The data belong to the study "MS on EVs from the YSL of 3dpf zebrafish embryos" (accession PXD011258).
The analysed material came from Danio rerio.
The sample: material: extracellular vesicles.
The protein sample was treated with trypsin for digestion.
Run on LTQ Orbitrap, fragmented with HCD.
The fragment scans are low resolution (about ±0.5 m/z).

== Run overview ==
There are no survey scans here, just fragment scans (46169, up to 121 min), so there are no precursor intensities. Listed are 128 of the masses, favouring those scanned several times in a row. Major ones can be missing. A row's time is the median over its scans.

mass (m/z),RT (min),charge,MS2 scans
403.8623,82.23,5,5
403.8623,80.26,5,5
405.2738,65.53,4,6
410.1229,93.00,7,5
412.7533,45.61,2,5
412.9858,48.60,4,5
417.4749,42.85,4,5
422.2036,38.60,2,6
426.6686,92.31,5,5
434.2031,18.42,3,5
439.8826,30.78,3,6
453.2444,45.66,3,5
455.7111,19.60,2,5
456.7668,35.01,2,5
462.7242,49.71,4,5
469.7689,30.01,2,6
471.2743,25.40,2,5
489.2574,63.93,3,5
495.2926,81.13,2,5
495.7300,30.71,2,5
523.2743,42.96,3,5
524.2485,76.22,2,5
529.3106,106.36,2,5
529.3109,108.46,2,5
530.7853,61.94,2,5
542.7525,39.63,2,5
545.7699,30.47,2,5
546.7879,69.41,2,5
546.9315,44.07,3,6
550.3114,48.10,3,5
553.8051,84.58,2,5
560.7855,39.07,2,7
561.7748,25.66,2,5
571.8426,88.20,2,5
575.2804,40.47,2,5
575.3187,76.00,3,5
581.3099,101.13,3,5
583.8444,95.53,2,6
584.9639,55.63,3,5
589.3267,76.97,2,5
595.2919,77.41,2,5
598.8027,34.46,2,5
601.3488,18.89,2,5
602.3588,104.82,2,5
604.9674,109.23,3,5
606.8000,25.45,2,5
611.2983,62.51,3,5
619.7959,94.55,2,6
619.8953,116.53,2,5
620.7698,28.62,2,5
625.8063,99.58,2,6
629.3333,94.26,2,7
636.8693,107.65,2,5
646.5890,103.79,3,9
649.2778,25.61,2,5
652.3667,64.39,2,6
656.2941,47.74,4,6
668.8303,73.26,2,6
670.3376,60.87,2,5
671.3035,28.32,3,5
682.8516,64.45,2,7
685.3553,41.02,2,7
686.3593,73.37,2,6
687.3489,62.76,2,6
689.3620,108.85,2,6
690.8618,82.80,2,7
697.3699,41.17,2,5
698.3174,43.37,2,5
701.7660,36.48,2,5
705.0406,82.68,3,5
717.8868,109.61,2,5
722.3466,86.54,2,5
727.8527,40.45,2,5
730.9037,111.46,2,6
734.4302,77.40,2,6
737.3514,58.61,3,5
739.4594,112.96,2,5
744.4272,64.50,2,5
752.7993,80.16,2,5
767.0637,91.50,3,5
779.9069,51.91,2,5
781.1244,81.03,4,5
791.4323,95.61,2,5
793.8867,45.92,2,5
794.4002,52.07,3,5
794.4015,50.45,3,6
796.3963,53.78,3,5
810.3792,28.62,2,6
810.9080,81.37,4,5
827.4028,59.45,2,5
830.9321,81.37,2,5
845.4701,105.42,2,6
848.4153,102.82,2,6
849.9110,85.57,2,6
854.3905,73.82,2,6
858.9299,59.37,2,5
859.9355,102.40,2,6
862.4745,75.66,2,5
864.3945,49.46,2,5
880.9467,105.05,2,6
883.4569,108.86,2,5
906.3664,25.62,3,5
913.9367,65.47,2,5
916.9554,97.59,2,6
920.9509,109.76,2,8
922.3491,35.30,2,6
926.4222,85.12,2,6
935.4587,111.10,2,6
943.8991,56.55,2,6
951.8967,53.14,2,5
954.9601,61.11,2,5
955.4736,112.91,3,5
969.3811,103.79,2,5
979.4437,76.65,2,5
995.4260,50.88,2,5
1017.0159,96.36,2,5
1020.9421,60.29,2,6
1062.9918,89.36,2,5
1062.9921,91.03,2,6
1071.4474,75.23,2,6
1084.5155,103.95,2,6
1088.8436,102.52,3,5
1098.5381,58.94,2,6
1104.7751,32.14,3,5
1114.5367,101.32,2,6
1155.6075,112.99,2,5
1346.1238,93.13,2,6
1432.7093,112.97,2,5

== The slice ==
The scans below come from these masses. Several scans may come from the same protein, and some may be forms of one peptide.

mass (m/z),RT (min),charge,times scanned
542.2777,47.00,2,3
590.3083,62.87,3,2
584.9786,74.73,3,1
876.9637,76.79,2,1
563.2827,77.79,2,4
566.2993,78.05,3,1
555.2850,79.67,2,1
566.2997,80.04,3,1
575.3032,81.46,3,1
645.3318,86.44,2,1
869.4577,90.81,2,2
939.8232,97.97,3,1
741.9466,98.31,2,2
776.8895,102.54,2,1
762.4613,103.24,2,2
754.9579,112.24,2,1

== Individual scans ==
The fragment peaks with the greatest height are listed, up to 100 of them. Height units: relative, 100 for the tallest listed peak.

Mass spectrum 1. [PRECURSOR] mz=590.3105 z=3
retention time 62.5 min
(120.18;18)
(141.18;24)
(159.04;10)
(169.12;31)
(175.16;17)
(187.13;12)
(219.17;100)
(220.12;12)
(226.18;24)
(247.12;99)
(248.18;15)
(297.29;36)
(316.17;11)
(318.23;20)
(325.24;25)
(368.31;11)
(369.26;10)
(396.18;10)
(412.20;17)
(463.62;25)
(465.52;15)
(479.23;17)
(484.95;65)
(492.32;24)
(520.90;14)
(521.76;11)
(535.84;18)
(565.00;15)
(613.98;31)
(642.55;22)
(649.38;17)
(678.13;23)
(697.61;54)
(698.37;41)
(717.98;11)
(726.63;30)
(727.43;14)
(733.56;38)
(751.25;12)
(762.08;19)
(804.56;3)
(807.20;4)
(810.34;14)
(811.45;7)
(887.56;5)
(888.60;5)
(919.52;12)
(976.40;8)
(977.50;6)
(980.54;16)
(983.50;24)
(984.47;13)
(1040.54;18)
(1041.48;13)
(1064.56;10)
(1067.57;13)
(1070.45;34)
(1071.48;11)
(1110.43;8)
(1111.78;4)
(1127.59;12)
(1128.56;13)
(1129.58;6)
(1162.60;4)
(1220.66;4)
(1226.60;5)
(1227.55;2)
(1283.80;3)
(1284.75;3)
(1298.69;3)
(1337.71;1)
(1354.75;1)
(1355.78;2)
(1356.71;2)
ID: VFAPAGVSPTVM(ox)NLH(cam)R (50%); VFAPAGVSP(ox)TVMNLH(cam)R (25%)
Source protein: Vitellogenin 1 (vtg1, Q1LWN2), if the peptide is right
Fragment matches (top candidate): 120.18 [imm F] | 175.16 [y1] | 219.17 [a2] | 247.12 [b2] | 318.23 [b3] | 369.26 [y2] | 484.95 [y13^3] | 520.90 [y8^2] | 613.98 [y10^2] | 642.55 [y11^2] | 678.13 [y12^2] | 726.63 [y13^2] | 762.08 [y14^2] | 1040.54 [y8] | 1041.48 [y8 isotope] | 1127.59 [y9] | 1226.60 [y10] | 1227.55 [y10 isotope] | 1283.80 [y11] | 1284.75 [y11 isotope] | 1337.71 [y12-NH3] | 1354.75 [y12]

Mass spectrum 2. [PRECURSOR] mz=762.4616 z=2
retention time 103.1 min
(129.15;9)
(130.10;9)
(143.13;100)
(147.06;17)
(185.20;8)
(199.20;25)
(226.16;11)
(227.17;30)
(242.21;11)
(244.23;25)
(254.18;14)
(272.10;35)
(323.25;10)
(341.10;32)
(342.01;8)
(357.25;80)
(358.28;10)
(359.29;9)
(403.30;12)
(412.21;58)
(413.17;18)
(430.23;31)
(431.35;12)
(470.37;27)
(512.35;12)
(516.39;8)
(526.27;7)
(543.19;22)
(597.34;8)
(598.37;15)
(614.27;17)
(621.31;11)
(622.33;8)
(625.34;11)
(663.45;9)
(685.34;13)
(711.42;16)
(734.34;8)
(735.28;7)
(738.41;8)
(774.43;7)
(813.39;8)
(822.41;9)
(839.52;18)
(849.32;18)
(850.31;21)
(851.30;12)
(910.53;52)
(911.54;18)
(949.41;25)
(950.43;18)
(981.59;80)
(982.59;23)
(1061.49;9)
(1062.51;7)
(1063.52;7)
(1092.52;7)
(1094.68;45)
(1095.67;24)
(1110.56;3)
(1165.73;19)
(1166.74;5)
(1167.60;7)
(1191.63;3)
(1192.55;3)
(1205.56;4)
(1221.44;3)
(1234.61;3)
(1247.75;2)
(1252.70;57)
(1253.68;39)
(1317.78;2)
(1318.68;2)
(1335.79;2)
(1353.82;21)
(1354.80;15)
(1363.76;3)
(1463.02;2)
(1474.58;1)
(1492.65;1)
ID: (cam)-LTSALAAQLQIPIK (55%)
Source protein: Vitellogenin 1 (vtg1, Q1LWN2), if the peptide is right
Fragment matches: 129.15 [y1-H2O] | 130.10 [y1-NH3] | 143.13 [a1] | 147.06 [y1] | 242.21 [y2-H2O] | 244.23 [a2] | 254.18 [b2-H2O] | 272.10 [b2] | 341.10 [b3-H2O] | 357.25 [y3] | 358.28 [y3 isotope] | 412.21 [b4-H2O] | 413.17 [b4-H2O isotope] | 430.23 [b4] | 431.35 [b4 isotope] | 470.37 [y4] | 526.27 [b5-NH3] | 543.19 [b5] | 597.34 [b6-NH3] | 598.37 [y5] | 614.27 [b6] | 685.34 [b7] | 711.42 [y6] | 813.39 [b8] | 822.41 [y7-NH3] | 839.52 [y7] | 910.53 [y8] | 911.54 [y8 isotope] | 981.59 [y9] | 982.59 [y9 isotope] | 1094.68 [y10] | 1095.67 [y10 isotope] | 1165.73 [y11] | 1166.74 [y11 isotope] | 1167.60 [b11] | 1234.61 [y12-H2O] | 1247.75 [b12-NH3] | 1252.70 [y12] | 1253.68 [y12 isotope] | 1335.79 [y13-H2O] | 1353.82 [y13] | 1354.80 [y13 isotope]

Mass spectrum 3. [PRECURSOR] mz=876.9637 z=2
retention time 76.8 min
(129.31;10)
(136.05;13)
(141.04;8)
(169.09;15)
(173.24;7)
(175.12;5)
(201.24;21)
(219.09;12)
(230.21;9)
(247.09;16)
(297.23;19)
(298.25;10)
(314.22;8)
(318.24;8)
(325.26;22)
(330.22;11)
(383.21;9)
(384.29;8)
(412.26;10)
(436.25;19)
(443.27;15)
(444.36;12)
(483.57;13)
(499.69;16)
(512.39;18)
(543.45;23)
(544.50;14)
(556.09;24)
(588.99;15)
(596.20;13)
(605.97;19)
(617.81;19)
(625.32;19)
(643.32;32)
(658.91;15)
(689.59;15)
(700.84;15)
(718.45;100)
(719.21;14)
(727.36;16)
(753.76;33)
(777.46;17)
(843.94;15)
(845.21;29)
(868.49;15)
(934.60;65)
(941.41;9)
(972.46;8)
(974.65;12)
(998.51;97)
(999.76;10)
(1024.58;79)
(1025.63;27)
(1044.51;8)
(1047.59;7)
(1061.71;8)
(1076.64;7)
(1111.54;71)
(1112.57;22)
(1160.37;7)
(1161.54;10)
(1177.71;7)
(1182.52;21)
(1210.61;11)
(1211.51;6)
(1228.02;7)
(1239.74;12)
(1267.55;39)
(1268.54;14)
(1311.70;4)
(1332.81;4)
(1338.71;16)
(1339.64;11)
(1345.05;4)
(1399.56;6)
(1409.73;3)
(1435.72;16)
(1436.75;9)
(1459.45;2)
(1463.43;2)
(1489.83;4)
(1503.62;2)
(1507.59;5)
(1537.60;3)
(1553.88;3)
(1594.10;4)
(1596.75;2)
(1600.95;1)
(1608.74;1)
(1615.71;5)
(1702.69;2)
ID: VFAPAGVSPTVMNLH(cam)R (60%); VFAPAGVSPTVM(cam)NLHR (10%)
Source protein: Vitellogenin 1 (vtg1, Q1LWN2), if the peptide is right
Fragment matches (top candidate): 175.12 [y1] | 219.09 [a2] | 247.09 [b2] | 318.24 [b3] | 543.45 [b6] | 596.20 [y4] | 605.97 [y10^2] | 625.32 [y11-H2O^2 or b7-NH3] | 718.45 [y13^2] | 727.36 [y5] | 753.76 [y14^2] | 998.51 [a11] | 1024.58 [y8] | 1025.63 [y8 isotope] | 1111.54 [y9] | 1112.57 [y9 isotope] | 1210.61 [y10] | 1211.51 [y10 isotope] | 1267.55 [y11] | 1268.54 [y11 isotope] | 1338.71 [y12] | 1339.64 [y12 isotope] | 1435.72 [y13] | 1436.75 [y13 isotope] | 1489.83 [y14-NH3]

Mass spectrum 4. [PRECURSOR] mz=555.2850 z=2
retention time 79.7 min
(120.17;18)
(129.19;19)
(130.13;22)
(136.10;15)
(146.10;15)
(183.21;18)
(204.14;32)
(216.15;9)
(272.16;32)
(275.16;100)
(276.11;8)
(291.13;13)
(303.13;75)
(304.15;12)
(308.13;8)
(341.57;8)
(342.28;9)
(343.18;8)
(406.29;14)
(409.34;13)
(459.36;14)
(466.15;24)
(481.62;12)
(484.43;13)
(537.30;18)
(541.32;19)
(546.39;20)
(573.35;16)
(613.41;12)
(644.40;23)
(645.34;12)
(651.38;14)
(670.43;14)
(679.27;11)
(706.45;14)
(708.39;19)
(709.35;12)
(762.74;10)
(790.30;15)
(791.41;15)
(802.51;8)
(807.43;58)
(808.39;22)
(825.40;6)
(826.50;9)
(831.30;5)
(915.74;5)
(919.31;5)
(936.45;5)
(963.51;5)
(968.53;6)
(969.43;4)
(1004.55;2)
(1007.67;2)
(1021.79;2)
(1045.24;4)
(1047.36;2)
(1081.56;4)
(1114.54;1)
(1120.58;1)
ID: (+26)-FEYANGVVGK (90%)
Source protein: Vitellogenin 1 (vtg1, Q1LWN2)
Fragment matches: 120.17 [imm F] | 129.19 [y1-H2O] | 130.13 [y1-NH3] | 136.10 [imm Y] | 146.10 [a1] | 204.14 [y2] | 275.16 [a2] | 303.13 [b2 or y3] | 459.36 [y5] | 466.15 [b3] | 537.30 [b4] | 546.39 [precursor-H2O^2] | 573.35 [y6] | 644.40 [y7] | 645.34 [y7 isotope] | 651.38 [b5] | 708.39 [b6] | 807.43 [y8] | 808.39 [y8 isotope] | 936.45 [y9] | 963.51 [b9]

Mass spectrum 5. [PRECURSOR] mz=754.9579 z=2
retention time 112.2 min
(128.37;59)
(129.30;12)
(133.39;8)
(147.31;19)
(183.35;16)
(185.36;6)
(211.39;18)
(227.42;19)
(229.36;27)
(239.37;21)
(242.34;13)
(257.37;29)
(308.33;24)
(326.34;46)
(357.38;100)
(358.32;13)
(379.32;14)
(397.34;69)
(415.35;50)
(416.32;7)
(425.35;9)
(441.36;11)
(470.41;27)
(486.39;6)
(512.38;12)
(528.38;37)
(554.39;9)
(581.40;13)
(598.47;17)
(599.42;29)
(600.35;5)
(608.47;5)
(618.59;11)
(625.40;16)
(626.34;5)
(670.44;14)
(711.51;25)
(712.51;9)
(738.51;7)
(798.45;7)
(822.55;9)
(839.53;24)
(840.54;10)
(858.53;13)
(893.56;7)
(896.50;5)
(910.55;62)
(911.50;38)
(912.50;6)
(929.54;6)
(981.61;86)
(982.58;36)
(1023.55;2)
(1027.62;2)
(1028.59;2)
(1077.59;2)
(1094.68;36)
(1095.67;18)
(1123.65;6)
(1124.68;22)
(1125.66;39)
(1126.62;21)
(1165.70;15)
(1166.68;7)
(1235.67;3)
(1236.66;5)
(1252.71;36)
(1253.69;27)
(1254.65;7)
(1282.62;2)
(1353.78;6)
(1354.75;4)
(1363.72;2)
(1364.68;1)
ID: (ac)-LTSALAAQLQIPIK (90%)
Source protein: Vitellogenin 1 (vtg1, Q1LWN2)
Fragment matches: 128.37 [a1] | 147.31 [y1] | 229.36 [a2] | 239.37 [b2-H2O] | 242.34 [y2-H2O] | 257.37 [b2] | 326.34 [b3-H2O] | 357.38 [y3] | 358.32 [y3 isotope] | 397.34 [b4-H2O] | 415.35 [b4] | 416.32 [b4 isotope] | 470.41 [y4] | 528.38 [b5] | 581.40 [b6-H2O or y5-NH3] | 598.47 [y5] | 599.42 [b6] | 600.35 [b6 isotope] | 670.44 [b7] | 711.51 [y6] | 712.51 [y6 isotope] | 798.45 [b8] | 822.55 [y7-NH3] | 839.53 [y7] | 840.54 [y7 isotope] | 910.55 [y8] | 981.61 [y9] | 982.58 [y9 isotope] | 1077.59 [y10-NH3] | 1094.68 [y10] | 1095.67 [y10 isotope] | 1124.68 [a11] | 1165.70 [y11] | 1166.68 [y11 isotope] | 1235.67 [y12-NH3] | 1252.71 [y12] | 1253.69 [y12 isotope] | 1353.78 [y13] | 1354.75 [y13 isotope]

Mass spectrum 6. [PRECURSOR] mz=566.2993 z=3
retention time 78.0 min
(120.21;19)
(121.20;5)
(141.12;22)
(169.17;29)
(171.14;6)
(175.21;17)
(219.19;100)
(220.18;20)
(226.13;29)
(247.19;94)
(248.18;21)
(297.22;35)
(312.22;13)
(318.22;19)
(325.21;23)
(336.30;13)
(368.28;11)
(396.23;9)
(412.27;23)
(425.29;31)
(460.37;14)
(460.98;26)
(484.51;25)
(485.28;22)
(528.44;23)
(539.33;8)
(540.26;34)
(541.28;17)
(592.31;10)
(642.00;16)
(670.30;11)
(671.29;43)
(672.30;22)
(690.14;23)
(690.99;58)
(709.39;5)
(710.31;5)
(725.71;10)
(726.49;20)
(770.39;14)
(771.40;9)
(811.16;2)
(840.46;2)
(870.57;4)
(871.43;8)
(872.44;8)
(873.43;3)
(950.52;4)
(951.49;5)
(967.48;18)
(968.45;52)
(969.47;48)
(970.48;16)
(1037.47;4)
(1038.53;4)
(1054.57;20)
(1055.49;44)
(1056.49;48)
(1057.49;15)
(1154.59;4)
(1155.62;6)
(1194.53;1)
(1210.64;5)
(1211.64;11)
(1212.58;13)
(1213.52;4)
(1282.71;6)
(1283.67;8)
ID: VFAPAGVSPTVMN(deam)LHR (98%)
Source protein: Vitellogenin 1 (vtg1, Q1LWN2)
Fragment matches: 175.21 [y1] | 219.19 [a2] | 247.19 [b2] | 312.22 [y2] | 318.22 [b3] | 336.30 [y5^2] | 425.29 [y3] | 484.51 [y14^3 or y8^2] | 528.44 [y9^2] | 540.26 [y4] | 642.00 [y12^2] | 671.29 [y5] | 672.30 [y5 isotope] | 690.14 [y13^2] | 725.71 [y14^2] | 770.39 [y6] | 871.43 [y7] | 950.52 [y8-H2O] | 951.49 [y8-NH3] | 968.45 [y8] | 1037.47 [y9-H2O] | 1055.49 [y9] | 1154.59 [y10] | 1194.53 [y11-NH3] | 1211.64 [y11] | 1282.71 [y12]

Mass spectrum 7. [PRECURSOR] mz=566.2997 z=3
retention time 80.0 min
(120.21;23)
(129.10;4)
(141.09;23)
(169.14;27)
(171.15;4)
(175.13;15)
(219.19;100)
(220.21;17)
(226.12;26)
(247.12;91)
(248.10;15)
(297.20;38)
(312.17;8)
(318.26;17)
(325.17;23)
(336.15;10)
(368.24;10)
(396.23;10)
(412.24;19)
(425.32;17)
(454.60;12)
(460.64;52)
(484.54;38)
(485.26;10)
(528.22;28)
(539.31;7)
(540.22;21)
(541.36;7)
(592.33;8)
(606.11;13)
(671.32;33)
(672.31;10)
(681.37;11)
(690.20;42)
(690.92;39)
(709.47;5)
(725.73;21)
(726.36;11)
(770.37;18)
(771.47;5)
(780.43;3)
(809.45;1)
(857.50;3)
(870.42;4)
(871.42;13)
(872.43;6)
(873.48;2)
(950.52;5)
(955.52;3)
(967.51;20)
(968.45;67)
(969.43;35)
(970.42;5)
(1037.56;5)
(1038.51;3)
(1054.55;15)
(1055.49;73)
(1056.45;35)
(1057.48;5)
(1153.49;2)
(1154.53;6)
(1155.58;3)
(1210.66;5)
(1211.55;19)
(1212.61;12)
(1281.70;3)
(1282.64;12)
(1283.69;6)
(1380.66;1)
The same precursor as scan 6, but 2 min later. Shared peaks include scan 6's y8, y9, y9^2, y10, y11, y12, y13^2 and y14^2.
ID: VFAPAGVSPTVMN(deam)LHR (98%)
Source protein: Vitellogenin 1 (vtg1, Q1LWN2)
Fragment matches: 120.21 [imm F] | 175.13 [y1] | 219.19 [a2] | 247.12 [b2] | 312.17 [y2] | 318.26 [b3] | 336.15 [y5^2] | 425.32 [y3] | 460.64 [y13^3] | 484.54 [y14^3 or y8^2] | 528.22 [y9^2] | 540.22 [y4] | 541.36 [y4 isotope] | 606.11 [y11^2] | 671.32 [y5] | 672.31 [y5 isotope] | 681.37 [y13-H2O^2] | 690.20 [y13^2] | 725.73 [y14^2] | 770.37 [y6] | 771.47 [y6 isotope] | 871.42 [y7] | 872.43 [y7 isotope] | 950.52 [y8-H2O] | 968.45 [y8] | 969.43 [y8 isotope] | 1037.56 [y9-H2O] | 1055.49 [y9] | 1056.45 [y9 isotope] | 1154.53 [y10] | 1155.58 [y10 isotope] | 1211.55 [y11] | 1212.61 [y11 isotope] | 1282.64 [y12] | 1283.69 [y12 isotope]

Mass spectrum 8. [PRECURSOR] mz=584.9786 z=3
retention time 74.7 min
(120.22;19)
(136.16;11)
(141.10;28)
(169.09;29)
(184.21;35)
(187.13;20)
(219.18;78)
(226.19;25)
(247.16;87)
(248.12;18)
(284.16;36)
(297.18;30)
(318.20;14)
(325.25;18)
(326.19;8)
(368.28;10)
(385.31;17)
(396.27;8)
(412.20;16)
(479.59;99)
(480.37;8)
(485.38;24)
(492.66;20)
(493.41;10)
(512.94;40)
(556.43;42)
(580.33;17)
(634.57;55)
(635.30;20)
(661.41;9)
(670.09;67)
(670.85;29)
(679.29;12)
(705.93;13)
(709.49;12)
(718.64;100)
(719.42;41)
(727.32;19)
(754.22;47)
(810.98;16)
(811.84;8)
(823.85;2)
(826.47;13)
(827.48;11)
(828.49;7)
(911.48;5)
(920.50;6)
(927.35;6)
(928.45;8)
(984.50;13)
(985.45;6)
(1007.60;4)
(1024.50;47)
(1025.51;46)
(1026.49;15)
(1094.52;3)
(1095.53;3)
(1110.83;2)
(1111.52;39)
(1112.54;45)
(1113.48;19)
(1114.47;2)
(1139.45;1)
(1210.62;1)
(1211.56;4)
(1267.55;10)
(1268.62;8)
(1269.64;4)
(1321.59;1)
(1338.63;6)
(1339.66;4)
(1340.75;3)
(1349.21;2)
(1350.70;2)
ID: VFAPAGVSPTVMNLH(cam)R (40%); VFAPAGVSPTVM(cam)NLHR (35%)
Source protein: Vitellogenin 1 (vtg1, Q1LWN2), if the peptide is right
Fragment matches (top candidate): 120.22 [imm F] | 219.18 [a2] | 247.16 [b2] | 318.20 [b3] | 479.59 [y13^3] | 512.94 [y8^2] | 556.43 [y9^2] | 634.57 [y11^2] | 670.09 [y12^2] | 709.49 [y13-H2O^2 or y5-H2O] | 718.64 [y13^2] | 727.32 [y5] | 754.22 [y14^2] | 826.47 [y6 or b9] | 1007.60 [y8-NH3] | 1024.50 [y8] | 1094.52 [y9-NH3] | 1111.52 [y9] | 1210.62 [y10] | 1267.55 [y11] | 1268.62 [y11 isotope] | 1338.63 [y12] | 1339.66 [y12 isotope]

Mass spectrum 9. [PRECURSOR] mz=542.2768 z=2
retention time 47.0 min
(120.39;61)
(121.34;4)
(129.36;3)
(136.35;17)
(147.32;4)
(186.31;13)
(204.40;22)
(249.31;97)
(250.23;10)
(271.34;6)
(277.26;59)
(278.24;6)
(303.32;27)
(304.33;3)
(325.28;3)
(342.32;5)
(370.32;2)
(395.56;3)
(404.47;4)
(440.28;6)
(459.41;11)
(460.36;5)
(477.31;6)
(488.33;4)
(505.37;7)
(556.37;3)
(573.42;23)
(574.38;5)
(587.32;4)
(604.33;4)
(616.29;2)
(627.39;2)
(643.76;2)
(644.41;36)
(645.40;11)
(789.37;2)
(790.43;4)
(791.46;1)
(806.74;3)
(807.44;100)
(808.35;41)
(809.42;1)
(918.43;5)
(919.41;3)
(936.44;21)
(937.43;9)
Relative to scan 4, the neutral mass is about 26.02 Da lighter. Shared peaks include that scan's y2, y5, y6, y7, y8 and y9. Shifted by that mass: scan 4's b3 to 440.28.
ID: FEYANGVVGK (99%)
Source protein: Vitellogenin 1 (vtg1, Q1LWN2)
Fragment matches: 136.35 [imm Y] | 147.32 [y1] | 186.31 [y2-H2O] | 204.40 [y2] | 249.31 [a2] | 277.26 [b2] | 303.32 [y3] | 404.47 [y8^2] | 440.28 [b3] | 459.41 [y5] | 556.37 [y6-NH3] | 573.42 [y6] | 574.38 [y6 isotope] | 627.39 [y7-NH3] | 644.41 [y7] | 645.40 [y7 isotope] | 790.43 [y8-NH3] | 791.46 [y8-NH3 isotope] | 807.44 [y8] | 808.35 [y8 isotope] | 918.43 [y9-H2O] | 936.44 [y9]

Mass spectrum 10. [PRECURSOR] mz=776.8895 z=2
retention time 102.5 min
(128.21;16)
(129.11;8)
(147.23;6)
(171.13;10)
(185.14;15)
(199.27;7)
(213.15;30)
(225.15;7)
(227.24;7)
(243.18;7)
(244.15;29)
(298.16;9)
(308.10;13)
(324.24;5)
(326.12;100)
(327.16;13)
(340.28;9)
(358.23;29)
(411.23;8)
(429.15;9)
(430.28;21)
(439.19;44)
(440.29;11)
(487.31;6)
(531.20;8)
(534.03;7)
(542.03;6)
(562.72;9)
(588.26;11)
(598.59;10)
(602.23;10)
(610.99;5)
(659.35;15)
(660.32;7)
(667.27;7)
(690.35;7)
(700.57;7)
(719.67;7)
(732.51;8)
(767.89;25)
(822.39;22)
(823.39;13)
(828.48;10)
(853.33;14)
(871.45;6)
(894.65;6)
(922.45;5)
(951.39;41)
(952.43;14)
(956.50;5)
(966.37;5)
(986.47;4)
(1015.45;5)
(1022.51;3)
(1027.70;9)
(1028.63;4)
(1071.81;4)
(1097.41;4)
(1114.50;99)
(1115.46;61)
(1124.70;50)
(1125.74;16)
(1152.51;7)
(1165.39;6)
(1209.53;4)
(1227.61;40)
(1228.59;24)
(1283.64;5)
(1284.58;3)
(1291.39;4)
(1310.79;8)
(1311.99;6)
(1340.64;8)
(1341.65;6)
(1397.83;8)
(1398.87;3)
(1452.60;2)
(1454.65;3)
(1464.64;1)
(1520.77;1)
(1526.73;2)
ID: DPLLYEYAGTWPK (99%)
Source protein: Vitellogenin 1 (vtg1, Q1LWN2)
Fragment matches: 147.23 [y1] | 185.14 [a2] | 213.15 [b2] | 244.15 [y2] | 298.16 [a3] | 308.10 [b3-H2O] | 326.12 [b3] | 411.23 [a4] | 430.28 [y3] | 439.19 [b4] | 440.29 [b4 isotope] | 531.20 [y4] | 588.26 [y5] | 602.23 [b5] | 659.35 [y6] | 660.32 [y6 isotope] | 767.89 [precursor-H2O^2] | 822.39 [y7] | 823.39 [y7 isotope] | 951.39 [y8] | 952.43 [y8 isotope] | 1022.51 [b9] | 1097.41 [y9-NH3] | 1114.50 [y9] | 1115.46 [y9 isotope] | 1209.53 [y10-H2O] | 1227.61 [y10] | 1228.59 [y10 isotope] | 1340.64 [y11] | 1341.65 [y11 isotope]

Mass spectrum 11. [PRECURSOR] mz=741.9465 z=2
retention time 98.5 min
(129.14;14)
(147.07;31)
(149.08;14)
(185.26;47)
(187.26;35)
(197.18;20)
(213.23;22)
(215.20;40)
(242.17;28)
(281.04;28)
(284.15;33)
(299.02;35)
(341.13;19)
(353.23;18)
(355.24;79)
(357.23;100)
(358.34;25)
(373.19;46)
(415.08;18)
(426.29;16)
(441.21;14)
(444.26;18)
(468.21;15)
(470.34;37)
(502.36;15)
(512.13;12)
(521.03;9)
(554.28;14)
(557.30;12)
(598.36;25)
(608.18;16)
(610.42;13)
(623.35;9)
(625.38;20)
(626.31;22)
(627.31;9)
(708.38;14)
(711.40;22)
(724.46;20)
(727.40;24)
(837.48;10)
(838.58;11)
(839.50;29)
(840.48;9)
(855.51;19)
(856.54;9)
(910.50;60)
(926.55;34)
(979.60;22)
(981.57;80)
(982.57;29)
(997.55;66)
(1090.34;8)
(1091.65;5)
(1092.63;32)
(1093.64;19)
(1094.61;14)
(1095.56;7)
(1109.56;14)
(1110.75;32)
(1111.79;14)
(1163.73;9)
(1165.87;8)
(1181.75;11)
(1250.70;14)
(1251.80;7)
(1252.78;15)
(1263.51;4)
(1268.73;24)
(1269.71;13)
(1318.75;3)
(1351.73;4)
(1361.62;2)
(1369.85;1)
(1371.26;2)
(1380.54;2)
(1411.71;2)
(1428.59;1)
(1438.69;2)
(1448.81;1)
ID: not identified

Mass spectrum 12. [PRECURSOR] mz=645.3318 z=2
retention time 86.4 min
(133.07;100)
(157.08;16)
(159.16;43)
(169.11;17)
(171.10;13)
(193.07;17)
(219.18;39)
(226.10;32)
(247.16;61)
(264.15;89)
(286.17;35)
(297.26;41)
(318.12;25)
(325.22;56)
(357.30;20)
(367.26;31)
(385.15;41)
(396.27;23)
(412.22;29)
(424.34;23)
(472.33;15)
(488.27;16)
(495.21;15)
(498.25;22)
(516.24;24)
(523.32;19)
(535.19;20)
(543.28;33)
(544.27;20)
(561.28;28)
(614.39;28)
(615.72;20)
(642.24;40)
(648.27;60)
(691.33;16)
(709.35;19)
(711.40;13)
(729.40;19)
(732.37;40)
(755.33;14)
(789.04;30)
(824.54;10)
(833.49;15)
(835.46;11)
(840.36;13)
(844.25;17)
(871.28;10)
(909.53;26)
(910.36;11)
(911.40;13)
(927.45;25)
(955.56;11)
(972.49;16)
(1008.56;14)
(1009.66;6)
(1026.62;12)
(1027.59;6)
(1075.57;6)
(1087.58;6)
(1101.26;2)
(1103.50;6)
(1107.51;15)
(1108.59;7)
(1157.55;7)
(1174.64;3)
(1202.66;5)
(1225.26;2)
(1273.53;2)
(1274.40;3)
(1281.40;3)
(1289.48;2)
Against scan 6, the neutral mass is about 407.23 Da lighter. Shared peaks include that scan's b2 and b3. Moved by the same mass: that scan's y4 to 133.07 (y1 here), y5 to 264.15 (y2 here), y8 to 561.28 (y5 here), y9 to 648.27 (y6 here).
ID: VFAPAGVSPTVMN (99%)
Source protein: Vitellogenin 1 (vtg1, Q1LWN2)
Fragment matches: 133.07 [y1] | 219.18 [a2] | 247.16 [b2] | 264.15 [y2] | 318.12 [b3] | 543.28 [b6] | 561.28 [y5] | 614.39 [a7] | 642.24 [b7] | 648.27 [y6] | 711.40 [b8-H2O] | 729.40 [b8] | 909.53 [b10-H2O] | 910.36 [b10-H2O isotope] | 927.45 [b10] | 972.49 [y10] | 1008.56 [b11-H2O] | 1009.66 [b11-H2O isotope] | 1026.62 [b11] | 1027.59 [b11 isotope] | 1157.55 [b12]

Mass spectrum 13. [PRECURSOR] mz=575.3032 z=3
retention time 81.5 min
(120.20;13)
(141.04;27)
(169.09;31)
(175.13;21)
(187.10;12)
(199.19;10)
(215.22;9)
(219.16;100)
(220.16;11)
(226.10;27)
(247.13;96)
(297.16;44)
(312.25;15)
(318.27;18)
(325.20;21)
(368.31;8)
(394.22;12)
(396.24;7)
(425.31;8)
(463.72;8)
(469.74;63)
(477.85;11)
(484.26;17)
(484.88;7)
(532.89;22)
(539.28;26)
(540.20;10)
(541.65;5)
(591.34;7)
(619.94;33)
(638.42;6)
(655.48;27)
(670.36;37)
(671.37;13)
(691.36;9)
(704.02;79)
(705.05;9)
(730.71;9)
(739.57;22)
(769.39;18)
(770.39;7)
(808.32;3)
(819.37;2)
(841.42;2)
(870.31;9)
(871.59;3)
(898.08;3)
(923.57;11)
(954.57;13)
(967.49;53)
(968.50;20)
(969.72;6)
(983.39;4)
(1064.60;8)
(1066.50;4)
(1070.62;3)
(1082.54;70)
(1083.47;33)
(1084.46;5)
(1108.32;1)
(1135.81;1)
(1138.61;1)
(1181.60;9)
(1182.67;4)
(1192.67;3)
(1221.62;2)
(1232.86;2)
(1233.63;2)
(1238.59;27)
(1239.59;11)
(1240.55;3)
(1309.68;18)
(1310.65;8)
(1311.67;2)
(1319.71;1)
Compared with scan 7, this peptide measures about 27.01 Da heavier. Shared peaks include scan 7's b2, b3, y1, y2 and y3. Shifted by that mass, divided by the ion's charge: scan 7's y9 to 1082.54, y10 to 1181.60, y11 to 1238.59, y11^2 to 619.94, y12 to 1309.68.
ID: VFAPAGVS(fo)PTVMNLHR (90%)
Source protein: Vitellogenin 1 (vtg1, Q1LWN2)
Fragment matches: 120.20 [imm F] | 175.13 [y1] | 219.16 [a2] | 247.13 [b2] | 312.25 [y2] | 318.27 [b3] | 425.31 [y3] | 484.26 [y8^2] | 532.89 [y9-H2O^2] | 539.28 [y4] | 540.20 [y4 isotope] | 591.34 [y10^2] | 619.94 [y11^2] | 655.48 [y12^2] | 670.36 [y5] | 671.37 [y5 isotope] | 704.02 [y13^2] | 739.57 [y14^2] | 769.39 [y6] | 770.39 [y6 isotope] | 870.31 [y7] | 967.49 [y8] | 968.50 [y8 isotope] | 1064.60 [y9-H2O] | 1082.54 [y9] | 1083.47 [y9 isotope] | 1181.60 [y10] | 1182.67 [y10 isotope] | 1221.62 [y11-NH3] | 1238.59 [y11] | 1239.59 [y11 isotope] | 1309.68 [y12] | 1310.65 [y12 isotope]

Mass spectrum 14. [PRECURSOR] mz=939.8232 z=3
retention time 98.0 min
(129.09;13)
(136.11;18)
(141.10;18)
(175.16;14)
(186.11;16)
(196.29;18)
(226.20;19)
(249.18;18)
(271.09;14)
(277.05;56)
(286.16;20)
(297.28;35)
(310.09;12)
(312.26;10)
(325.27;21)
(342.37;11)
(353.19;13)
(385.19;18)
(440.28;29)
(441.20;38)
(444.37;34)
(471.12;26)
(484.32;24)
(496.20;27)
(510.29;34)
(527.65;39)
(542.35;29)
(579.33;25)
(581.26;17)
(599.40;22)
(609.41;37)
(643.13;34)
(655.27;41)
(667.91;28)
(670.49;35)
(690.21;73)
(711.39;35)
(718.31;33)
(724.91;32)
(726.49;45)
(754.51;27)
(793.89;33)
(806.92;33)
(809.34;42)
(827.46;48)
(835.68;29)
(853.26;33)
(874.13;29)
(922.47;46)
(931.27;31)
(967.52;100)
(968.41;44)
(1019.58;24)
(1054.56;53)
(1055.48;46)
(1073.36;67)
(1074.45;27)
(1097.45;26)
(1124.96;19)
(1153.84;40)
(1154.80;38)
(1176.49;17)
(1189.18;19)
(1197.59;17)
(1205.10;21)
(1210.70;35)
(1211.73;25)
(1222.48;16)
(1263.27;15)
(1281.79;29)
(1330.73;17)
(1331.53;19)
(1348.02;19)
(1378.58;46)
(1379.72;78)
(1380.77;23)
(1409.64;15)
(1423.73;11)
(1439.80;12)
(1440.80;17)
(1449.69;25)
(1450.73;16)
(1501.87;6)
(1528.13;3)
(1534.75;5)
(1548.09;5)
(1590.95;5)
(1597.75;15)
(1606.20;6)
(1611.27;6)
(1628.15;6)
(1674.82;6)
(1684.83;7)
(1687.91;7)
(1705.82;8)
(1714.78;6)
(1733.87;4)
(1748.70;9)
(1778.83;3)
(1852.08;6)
Against scan 13, this peptide measures about 1093.56 Da heavier. The peaks in common include scan 13's y1, y2, y5 and y8.
ID: FEYANGVVGK(cam)VFAPAGVSPTVMNLHR (55%)
Source protein: Vitellogenin 1 (vtg1, Q1LWN2), if the peptide is right
Fragment matches: 136.11 [imm Y] | 175.16 [y1] | 249.18 [a2] | 277.05 [b2] | 312.26 [y2] | 385.19 [y6^2] | 440.28 [b3] | 484.32 [y8^2 or y14^3] | 670.49 [y5] | 690.21 [y13^2] | 711.39 [b13-H2O^2] | 793.89 [y23^3] | 967.52 [y8] | 968.41 [y8 isotope] | 1054.56 [y9] | 1097.45 [y21^2] | 1153.84 [y10 or y22^2] | 1197.59 [b23^2] | 1210.70 [y11] | 1211.73 [y11 isotope] | 1281.79 [y12] | 1378.58 [y13] | 1439.80 [b13] | 1449.69 [y14] | 1450.73 [y14 isotope] | 1590.95 [b15-NH3]

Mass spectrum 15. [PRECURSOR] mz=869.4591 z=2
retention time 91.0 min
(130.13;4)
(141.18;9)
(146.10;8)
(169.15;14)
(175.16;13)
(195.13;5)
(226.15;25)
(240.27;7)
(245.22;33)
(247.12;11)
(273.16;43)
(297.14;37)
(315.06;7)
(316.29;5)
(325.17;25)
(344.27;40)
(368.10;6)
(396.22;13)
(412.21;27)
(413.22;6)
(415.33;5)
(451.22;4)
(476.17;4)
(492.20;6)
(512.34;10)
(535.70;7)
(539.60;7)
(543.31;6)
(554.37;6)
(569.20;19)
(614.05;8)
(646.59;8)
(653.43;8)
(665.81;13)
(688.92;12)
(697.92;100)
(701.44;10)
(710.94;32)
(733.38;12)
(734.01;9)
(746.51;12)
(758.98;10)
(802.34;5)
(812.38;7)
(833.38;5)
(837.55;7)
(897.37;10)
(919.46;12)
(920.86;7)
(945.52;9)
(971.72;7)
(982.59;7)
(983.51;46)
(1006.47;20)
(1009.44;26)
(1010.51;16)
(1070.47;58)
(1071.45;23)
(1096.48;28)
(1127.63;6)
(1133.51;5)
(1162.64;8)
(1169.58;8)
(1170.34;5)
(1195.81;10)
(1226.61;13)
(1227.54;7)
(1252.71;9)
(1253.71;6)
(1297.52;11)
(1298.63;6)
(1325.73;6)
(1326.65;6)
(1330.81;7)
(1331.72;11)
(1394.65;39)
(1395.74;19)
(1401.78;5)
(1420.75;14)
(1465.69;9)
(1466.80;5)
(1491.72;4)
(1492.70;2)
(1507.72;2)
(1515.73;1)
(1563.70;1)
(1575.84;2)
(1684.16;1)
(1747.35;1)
ID: (+26)-VFAPAGVSPTVM(ox)NLHR (80%); (+26)-VFAPAGVSP(ox)TVMNLHR (5%)
Source protein: Vitellogenin 1 (vtg1, Q1LWN2)
Fragment matches (top candidate): 175.16 [y1] | 245.22 [a2] | 273.16 [b2] | 344.27 [b3] | 492.20 [y8^2] | 512.34 [b5] | 535.70 [y9^2] | 569.20 [b6] | 614.05 [y11^2] | 688.92 [y13-H2O^2] | 697.92 [y13^2] | 733.38 [y14^2] | 983.51 [y8] | 1070.47 [y9] | 1071.45 [y9 isotope] | 1169.58 [y10] | 1226.61 [y11] | 1227.54 [y11 isotope] | 1297.52 [y12] | 1298.63 [y12 isotope] | 1394.65 [y13] | 1395.74 [y13 isotope] | 1465.69 [y14] | 1466.80 [y14 isotope] | 1563.70 [b15]

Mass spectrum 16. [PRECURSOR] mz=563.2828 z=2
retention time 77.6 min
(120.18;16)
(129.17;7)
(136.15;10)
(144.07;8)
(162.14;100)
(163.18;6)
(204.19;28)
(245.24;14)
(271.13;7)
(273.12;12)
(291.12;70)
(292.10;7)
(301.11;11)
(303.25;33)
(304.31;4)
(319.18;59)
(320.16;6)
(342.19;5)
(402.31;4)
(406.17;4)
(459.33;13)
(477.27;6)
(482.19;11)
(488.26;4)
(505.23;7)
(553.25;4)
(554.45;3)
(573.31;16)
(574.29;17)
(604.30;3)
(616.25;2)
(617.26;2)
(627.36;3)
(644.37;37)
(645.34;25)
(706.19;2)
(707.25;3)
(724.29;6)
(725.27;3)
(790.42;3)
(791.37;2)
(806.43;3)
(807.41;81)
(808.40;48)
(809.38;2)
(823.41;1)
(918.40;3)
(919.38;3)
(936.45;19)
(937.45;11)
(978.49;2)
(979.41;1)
Compared with scan 9, the neutral mass is about 42.01 Da heavier. Recurring here: scan 9's y2, y3, y5, y6, y7, y8 and y9. Moved by the same mass: scan 9's b2 to 319.18, b3 to 482.19.
ID: (ac)-FEYANGVVGK (80%)
Source protein: Vitellogenin 1 (vtg1, Q1LWN2), if the peptide is right
Fragment matches: 120.18 [imm F] | 129.17 [y1-H2O] | 136.15 [imm Y] | 162.14 [a1] | 204.19 [y2] | 291.12 [a2] | 301.11 [b2-H2O] | 303.25 [y3] | 319.18 [b2] | 402.31 [y4] | 459.33 [y5] | 482.19 [b3] | 553.25 [b4] | 573.31 [y6] | 627.36 [y7-NH3] | 644.37 [y7] | 706.19 [b6-H2O] | 707.25 [b6-NH3] | 724.29 [b6] | 725.27 [b6 isotope] | 790.42 [y8-NH3] | 791.37 [y8-NH3 isotope] | 806.43 [b7-NH3] | 807.41 [y8] | 808.40 [y8 isotope] | 823.41 [b7] | 918.40 [y9-H2O] | 919.38 [y9-NH3] | 936.45 [y9] | 937.45 [y9 isotope] | 979.41 [b9]

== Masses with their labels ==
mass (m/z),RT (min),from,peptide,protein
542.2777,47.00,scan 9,FEYANGVVGK,vtg1
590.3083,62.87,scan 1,VFAPAGVSPTVM(ox)NLH(cam)R (only a guess),"vtg1, if the peptide is right"
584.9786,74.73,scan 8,VFAPAGVSPTVMNLH(cam)R (only a guess),"vtg1, if the peptide is right"
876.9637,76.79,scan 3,VFAPAGVSPTVMNLH(cam)R (uncertain),"vtg1, if the peptide is right"
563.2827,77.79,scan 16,(ac)-FEYANGVVGK (uncertain),"vtg1, if the peptide is right"
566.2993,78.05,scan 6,VFAPAGVSPTVMN(deam)LHR,vtg1
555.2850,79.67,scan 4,(+26)-FEYANGVVGK,vtg1
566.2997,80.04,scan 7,VFAPAGVSPTVMN(deam)LHR,vtg1
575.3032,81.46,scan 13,VFAPAGVS(fo)PTVMNLHR,vtg1
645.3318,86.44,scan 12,VFAPAGVSPTVMN,vtg1
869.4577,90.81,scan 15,(+26)-VFAPAGVSPTVM(ox)NLHR (site uncertain),vtg1
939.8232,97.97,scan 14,FEYANGVVGK(cam)VFAPAGVSPTVMNLHR (uncertain),"vtg1, if the peptide is right"
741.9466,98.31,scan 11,unassigned,-
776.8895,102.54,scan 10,DPLLYEYAGTWPK,vtg1
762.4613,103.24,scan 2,(cam)-LTSALAAQLQIPIK (uncertain),"vtg1, if the peptide is right"
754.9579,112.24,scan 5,(ac)-LTSALAAQLQIPIK,vtg1

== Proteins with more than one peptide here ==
- Scans 4, 5, 6, 7, 9, 10, 12, 13 and 15: 5 peptides of Vitellogenin 1 (vtg1, Q1LWN2). These scans cover residues 74-86 and 95-134 of its 1362 residues. Scans 1, 2, 3, 8, 14 and 16 may belong here too.